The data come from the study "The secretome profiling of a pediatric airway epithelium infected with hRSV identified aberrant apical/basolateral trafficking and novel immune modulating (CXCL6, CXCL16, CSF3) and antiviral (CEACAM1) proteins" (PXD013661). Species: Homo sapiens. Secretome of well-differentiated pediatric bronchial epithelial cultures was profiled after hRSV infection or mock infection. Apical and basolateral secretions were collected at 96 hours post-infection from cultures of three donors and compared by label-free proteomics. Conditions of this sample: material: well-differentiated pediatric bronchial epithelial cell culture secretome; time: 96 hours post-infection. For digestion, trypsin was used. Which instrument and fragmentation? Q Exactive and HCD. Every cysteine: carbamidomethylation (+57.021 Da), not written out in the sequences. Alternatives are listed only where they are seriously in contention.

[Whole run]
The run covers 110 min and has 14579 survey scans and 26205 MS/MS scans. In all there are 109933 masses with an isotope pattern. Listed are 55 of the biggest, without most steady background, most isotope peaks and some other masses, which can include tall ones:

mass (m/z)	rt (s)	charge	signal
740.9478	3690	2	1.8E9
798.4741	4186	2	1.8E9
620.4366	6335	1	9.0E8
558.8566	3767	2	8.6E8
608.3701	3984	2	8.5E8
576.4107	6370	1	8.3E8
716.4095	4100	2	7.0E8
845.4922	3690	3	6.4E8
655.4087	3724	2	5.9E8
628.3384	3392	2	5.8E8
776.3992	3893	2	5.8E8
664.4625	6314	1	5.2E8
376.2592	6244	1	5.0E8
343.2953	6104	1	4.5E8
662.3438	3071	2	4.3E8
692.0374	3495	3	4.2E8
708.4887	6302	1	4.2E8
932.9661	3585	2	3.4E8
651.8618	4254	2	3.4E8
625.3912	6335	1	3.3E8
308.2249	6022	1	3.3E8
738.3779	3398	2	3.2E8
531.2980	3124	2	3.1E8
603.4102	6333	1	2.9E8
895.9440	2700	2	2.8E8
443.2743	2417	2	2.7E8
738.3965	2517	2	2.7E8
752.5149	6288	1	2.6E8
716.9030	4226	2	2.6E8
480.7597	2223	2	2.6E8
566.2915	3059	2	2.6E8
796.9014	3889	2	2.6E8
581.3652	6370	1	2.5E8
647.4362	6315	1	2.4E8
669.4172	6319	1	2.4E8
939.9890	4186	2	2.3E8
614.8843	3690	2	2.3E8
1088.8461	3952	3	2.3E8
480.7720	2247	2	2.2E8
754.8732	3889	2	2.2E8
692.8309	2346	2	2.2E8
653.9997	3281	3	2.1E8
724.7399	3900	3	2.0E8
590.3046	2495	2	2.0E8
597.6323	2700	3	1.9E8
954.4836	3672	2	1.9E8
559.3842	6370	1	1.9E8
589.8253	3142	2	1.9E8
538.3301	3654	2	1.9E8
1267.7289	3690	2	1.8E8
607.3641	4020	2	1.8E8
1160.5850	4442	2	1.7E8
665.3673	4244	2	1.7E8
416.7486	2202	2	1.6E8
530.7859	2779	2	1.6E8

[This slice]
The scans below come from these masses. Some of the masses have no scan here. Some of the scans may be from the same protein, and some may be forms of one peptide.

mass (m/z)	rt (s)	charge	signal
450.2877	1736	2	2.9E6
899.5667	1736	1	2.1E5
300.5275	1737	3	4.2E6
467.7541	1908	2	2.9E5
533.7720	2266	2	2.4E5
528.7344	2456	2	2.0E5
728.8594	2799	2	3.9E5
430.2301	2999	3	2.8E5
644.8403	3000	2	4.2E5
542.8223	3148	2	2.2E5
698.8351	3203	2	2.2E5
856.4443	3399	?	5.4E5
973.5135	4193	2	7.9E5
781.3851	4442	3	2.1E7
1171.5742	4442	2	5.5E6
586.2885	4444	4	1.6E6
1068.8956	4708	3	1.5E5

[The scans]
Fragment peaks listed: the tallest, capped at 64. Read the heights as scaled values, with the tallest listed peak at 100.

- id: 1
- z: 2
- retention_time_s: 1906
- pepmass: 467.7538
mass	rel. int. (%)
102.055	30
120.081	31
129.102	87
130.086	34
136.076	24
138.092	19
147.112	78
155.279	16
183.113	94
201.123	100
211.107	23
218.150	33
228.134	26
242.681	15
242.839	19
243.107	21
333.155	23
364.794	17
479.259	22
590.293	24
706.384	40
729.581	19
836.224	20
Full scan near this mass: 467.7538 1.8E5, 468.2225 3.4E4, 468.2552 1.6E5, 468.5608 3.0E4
Annotation: none
Call: unassigned

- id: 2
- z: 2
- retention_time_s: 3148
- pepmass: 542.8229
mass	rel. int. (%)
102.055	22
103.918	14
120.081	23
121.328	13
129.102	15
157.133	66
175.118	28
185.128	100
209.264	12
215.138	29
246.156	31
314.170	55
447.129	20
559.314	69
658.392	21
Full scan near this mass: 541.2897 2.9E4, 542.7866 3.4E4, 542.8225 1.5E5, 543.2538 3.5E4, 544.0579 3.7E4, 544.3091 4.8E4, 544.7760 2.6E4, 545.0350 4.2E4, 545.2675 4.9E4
Annotation:
- immonium E, 102.06
- a2, 157.13
- y1, 175.12
- b2, 185.13
- y2, 246.16
- b3, 314.17
- y5, 559.31
- y6, 658.39
Call: LAELVALEAR, firm
From: Acetylgalactosaminyl-O-glycosyl-glycoprotein beta-1,3-N-acetylglucosaminyltransferase (B3GNT6, Q6ZMB0)

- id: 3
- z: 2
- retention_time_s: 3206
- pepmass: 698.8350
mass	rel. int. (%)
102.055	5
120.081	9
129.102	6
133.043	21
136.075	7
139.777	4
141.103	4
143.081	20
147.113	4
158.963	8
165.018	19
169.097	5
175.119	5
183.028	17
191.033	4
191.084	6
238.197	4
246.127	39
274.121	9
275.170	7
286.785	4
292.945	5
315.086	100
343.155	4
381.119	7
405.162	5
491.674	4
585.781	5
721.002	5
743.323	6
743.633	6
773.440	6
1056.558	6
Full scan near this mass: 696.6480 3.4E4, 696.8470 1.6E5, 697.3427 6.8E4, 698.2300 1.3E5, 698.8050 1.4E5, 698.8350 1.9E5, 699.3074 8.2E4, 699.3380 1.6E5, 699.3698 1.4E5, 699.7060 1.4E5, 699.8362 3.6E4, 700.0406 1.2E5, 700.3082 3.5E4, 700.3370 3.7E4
Annotation: none
Call: no confident match

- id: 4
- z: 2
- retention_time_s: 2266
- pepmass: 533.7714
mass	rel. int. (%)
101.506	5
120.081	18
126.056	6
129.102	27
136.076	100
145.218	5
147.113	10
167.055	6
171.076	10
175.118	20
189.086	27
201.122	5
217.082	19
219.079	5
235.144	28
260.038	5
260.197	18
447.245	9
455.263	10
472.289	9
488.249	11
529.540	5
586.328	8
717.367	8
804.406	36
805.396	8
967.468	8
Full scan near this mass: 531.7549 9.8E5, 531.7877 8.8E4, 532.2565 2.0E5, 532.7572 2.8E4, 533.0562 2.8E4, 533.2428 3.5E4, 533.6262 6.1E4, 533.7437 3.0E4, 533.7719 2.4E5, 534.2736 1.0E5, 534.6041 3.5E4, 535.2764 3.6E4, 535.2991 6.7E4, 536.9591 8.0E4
Annotation:
- immonium Y, 136.08
- y1, 175.12
- int SI, 201.12
- int SM, 219.08
- a2, 235.14
- y4-NH3, 455.26
- y4, 472.29
- y5, 586.33
- y6, 717.37
- y7, 804.41
- y8, 967.47
Call: VYSMNPSIR, firm
From: Heparan sulfate glucosamine 3-O-sulfotransferase 1 (HS3ST1, O14792)

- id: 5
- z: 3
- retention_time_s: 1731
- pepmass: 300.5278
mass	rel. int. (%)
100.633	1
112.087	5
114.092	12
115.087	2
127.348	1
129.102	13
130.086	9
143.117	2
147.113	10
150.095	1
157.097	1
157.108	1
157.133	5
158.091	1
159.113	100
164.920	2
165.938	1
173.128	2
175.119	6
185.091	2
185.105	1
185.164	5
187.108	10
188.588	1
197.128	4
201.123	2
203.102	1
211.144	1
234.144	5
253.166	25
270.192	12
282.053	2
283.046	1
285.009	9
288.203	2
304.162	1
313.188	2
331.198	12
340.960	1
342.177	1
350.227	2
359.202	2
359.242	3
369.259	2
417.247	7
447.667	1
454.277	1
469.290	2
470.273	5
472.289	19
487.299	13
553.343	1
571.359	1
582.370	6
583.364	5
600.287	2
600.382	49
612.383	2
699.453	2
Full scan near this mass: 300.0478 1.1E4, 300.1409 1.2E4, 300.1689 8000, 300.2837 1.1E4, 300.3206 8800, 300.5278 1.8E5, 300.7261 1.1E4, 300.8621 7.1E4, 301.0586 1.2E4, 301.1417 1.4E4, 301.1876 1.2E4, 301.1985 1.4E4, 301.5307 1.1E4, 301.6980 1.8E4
Annotation:
- immonium R-NH3, 112.09
- y1-H2O, 129.10
- y1-NH3, 130.09
- y1, 147.11
- y3-H2O^2+, 157.10
- a2, 173.13
- b2, 201.12
- y2, 234.14
- y3-H2O, 313.19
- y3, 331.20
- y6^2+, 350.23
- int VIR, 369.26
- int IRPS, 454.28
- y4-H2O, 469.29
- y4-NH3, 470.27
- y4, 487.30
- y5-H2O, 582.37
- y5-NH3, 583.36
- y5, 600.38
- y6, 699.45
Call: ISVIRPSK, firm
From: Complement factor B (CFB, P00751)

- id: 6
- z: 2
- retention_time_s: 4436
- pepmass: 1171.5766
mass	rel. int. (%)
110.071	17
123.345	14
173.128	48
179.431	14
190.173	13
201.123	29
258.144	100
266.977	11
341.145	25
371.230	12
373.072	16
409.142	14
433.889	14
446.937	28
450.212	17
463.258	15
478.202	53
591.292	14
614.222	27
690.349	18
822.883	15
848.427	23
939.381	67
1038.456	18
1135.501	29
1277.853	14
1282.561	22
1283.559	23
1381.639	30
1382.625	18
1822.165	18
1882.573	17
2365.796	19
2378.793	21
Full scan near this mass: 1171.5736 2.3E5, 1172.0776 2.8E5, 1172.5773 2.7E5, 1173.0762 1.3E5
Annotation:
- immonium H, 110.07
- y5, 591.29
- y7, 848.43
- b11, 1135.50
- b12, 1282.56
- b12 isotope, 1283.56
- b13, 1381.64
Call: GKSDEAPPEHSFVLKEPEMSK, good
From: Protein phosphatase Slingshot homolog 2 (SSH2, Q76I76)

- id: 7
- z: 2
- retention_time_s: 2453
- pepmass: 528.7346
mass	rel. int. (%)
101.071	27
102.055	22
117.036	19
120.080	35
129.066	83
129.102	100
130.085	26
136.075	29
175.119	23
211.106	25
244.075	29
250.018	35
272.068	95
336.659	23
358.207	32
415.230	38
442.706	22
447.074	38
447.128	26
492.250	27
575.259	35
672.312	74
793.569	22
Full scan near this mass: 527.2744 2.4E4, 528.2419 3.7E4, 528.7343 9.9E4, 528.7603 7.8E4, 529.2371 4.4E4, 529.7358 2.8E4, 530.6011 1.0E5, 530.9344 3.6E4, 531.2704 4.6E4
Annotation:
- immonium Q, 101.07
- y1-H2O, 129.10
- y1-NH3, 130.09
- a2, 244.08
- b2, 272.07
- y7^2+, 336.66
- y4, 358.21
- y5, 415.23
- y6, 575.26
- y7, 672.31
Call: (-17.03)-QCLPCGPGGK, firm
From: Vasopressin-neurophysin 2-copeptin (AVP, P01185)

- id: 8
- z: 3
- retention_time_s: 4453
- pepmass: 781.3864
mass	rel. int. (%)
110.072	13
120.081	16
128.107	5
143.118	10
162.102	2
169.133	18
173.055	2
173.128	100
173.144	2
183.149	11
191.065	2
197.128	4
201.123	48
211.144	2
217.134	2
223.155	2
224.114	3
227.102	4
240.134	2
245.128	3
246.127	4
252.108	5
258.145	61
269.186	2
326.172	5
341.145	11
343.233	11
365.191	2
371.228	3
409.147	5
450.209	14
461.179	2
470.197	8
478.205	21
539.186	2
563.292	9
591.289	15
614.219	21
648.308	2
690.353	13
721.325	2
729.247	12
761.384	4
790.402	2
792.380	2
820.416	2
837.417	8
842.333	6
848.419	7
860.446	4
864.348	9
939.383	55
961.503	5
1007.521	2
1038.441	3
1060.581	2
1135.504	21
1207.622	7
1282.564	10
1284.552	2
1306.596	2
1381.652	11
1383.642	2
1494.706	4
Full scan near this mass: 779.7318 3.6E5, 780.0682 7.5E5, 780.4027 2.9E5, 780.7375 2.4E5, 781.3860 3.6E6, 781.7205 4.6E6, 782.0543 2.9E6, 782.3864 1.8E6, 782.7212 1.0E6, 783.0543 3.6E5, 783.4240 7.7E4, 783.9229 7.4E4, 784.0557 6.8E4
The same neutral mass as scan 6, at another charge and at about the same time. Recurring here: that scan's b11, b12, b13, y5 and y7.
Annotation:
- immonium H, 110.07
- immonium F, 120.08
- y3, 365.19
- y5, 591.29
- y14-H2O^2+, 820.42
- y7, 848.42
- y8, 961.50
- y9, 1060.58
- b11, 1135.50
- y10, 1207.62
- b12, 1282.56
- b13, 1381.65
- b14, 1494.71
Call: GKSDEAPPEHSFVLKEPEMSK, good
From: Protein phosphatase Slingshot homolog 2 (SSH2, Q76I76)

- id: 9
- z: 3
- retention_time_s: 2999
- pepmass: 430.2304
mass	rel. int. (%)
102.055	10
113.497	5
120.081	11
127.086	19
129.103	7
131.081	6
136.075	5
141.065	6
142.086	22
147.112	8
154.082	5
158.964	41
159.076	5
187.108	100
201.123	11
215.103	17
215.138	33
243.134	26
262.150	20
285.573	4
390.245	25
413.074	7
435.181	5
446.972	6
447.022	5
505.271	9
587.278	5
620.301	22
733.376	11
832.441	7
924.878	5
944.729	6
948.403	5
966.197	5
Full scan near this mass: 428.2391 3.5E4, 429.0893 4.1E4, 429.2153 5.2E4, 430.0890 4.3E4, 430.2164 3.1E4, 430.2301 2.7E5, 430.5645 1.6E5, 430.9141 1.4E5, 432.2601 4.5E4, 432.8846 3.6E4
Annotation:
- immonium E, 102.06
- y1-H2O, 129.10
- y1, 147.11
- a2, 187.11
- b2, 215.10
- int LE-CO, 215.14
- int LE, 243.13
- y3, 390.25
- y4, 505.27
- y5, 620.30
- y6, 733.38
- y7, 832.44
Call: DVLEVLDDSRK, firm
From: Epidermal growth factor receptor kinase substrate 8-like protein 1 (EPS8L1, Q8TE68)

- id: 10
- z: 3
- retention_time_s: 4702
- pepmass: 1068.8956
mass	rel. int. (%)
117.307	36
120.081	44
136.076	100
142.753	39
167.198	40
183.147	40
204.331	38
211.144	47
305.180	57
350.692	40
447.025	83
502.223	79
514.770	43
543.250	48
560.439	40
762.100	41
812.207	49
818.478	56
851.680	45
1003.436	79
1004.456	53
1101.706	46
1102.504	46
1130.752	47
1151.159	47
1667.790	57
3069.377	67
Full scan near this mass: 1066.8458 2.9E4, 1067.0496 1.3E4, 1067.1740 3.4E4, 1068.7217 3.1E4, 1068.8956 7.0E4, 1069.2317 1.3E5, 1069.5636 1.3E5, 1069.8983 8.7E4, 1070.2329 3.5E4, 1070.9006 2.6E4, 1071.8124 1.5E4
Annotation:
- immonium F, 120.08
- immonium Y, 136.08
- y3, 305.18
- b8^2+, 502.22
- b8, 1003.44
- b9, 1102.50
- b14, 1667.79
Call: NPREDYLDVYVFGVGPLVNQVNINALASK, tentative
From: Complement factor B (CFB, P00751), if the peptide is right

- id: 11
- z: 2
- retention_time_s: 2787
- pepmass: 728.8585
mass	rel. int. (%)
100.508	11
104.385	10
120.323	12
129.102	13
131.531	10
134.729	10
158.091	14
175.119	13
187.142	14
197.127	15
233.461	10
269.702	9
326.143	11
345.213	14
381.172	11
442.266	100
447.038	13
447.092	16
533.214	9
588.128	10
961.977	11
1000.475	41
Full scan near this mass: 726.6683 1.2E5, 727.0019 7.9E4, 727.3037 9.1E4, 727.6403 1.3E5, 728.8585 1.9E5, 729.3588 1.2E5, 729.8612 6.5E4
Annotation: none
Call: unassigned

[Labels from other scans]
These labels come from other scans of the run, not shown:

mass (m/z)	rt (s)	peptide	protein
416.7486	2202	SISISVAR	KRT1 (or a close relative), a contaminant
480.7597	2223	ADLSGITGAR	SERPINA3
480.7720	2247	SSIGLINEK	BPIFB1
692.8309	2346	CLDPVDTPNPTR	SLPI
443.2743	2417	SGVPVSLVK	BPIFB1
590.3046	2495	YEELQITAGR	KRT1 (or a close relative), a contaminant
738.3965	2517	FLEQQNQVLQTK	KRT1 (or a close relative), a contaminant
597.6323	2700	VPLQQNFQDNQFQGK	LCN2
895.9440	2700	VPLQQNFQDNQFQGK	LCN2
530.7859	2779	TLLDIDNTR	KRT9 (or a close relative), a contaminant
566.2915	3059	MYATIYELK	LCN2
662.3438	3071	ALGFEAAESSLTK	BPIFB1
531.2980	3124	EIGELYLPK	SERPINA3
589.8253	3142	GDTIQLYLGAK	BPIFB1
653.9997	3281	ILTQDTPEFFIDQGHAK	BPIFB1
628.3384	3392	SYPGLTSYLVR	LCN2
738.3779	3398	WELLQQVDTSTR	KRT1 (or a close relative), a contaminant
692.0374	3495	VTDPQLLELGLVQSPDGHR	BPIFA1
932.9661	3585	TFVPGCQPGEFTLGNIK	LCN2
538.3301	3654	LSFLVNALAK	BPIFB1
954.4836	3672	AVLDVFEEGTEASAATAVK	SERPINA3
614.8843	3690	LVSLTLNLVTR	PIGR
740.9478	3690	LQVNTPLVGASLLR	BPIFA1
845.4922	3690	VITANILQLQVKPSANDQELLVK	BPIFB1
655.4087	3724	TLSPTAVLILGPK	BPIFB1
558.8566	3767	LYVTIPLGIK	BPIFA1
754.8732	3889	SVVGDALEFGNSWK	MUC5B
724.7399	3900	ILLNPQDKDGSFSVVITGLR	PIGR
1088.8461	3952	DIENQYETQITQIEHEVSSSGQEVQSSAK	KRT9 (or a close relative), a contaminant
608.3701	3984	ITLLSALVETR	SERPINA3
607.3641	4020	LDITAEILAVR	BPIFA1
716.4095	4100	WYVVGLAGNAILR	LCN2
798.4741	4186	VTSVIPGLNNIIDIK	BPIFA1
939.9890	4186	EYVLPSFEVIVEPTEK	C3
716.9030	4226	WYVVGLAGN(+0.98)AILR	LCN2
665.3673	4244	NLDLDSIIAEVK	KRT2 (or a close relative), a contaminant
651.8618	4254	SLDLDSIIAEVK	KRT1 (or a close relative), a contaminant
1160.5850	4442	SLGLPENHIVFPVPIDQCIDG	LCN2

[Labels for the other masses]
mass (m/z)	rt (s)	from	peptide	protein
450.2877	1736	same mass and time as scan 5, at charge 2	ISVIRPSK	CFB
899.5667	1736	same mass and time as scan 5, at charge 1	ISVIRPSK	CFB
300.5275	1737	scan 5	ISVIRPSK	CFB
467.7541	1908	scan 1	unknown	-
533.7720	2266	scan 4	VYSMNPSIR	HS3ST1
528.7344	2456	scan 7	(-17.03)-QCLPCGPGGK	AVP
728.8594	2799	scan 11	unknown	-
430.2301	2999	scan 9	DVLEVLDDSRK	EPS8L1
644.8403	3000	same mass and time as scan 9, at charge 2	DVLEVLDDSRK	EPS8L1
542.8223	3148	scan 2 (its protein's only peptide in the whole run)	LAELVALEAR	B3GNT6 (rests on one peptide)
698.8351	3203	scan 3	unknown	-
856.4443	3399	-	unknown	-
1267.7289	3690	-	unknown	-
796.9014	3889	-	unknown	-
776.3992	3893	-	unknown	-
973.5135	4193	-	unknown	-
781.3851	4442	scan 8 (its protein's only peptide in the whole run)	GKSDEAPPEHSFVLKEPEMSK	SSH2 (rests on one peptide)
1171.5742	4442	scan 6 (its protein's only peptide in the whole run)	GKSDEAPPEHSFVLKEPEMSK	SSH2 (rests on one peptide)
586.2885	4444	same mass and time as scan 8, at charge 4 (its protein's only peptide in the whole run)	GKSDEAPPEHSFVLKEPEMSK	SSH2 (rests on one peptide)
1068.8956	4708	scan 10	NPREDYLDVYVFGVGPLVNQVNINALASK (uncertain)	CFB, if the peptide is right
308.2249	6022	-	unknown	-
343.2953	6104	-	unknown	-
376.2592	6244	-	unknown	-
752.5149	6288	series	likely an ethoxylated polymer, one of a series 44.026 Da apart in neutral mass	-
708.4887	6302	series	likely an ethoxylated polymer, one of a series 44.026 Da apart in neutral mass	-
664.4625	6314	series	likely an ethoxylated polymer, one of a series 44.026 Da apart in neutral mass	-
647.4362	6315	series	likely an ethoxylated polymer, one of a series 44.026 Da apart in neutral mass	-
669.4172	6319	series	likely an ethoxylated polymer, one of a series 44.026 Da apart in neutral mass	-
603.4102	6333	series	likely an ethoxylated polymer, one of a series 44.026 Da apart in neutral mass	-
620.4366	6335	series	likely an ethoxylated polymer, one of a series 44.026 Da apart in neutral mass	-
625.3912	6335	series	likely an ethoxylated polymer, one of a series 44.026 Da apart in neutral mass	-
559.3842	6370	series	likely an ethoxylated polymer, one of a series 44.026 Da apart in neutral mass	-
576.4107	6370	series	likely an ethoxylated polymer, one of a series 44.026 Da apart in neutral mass	-
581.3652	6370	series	likely an ethoxylated polymer, one of a series 44.026 Da apart in neutral mass	-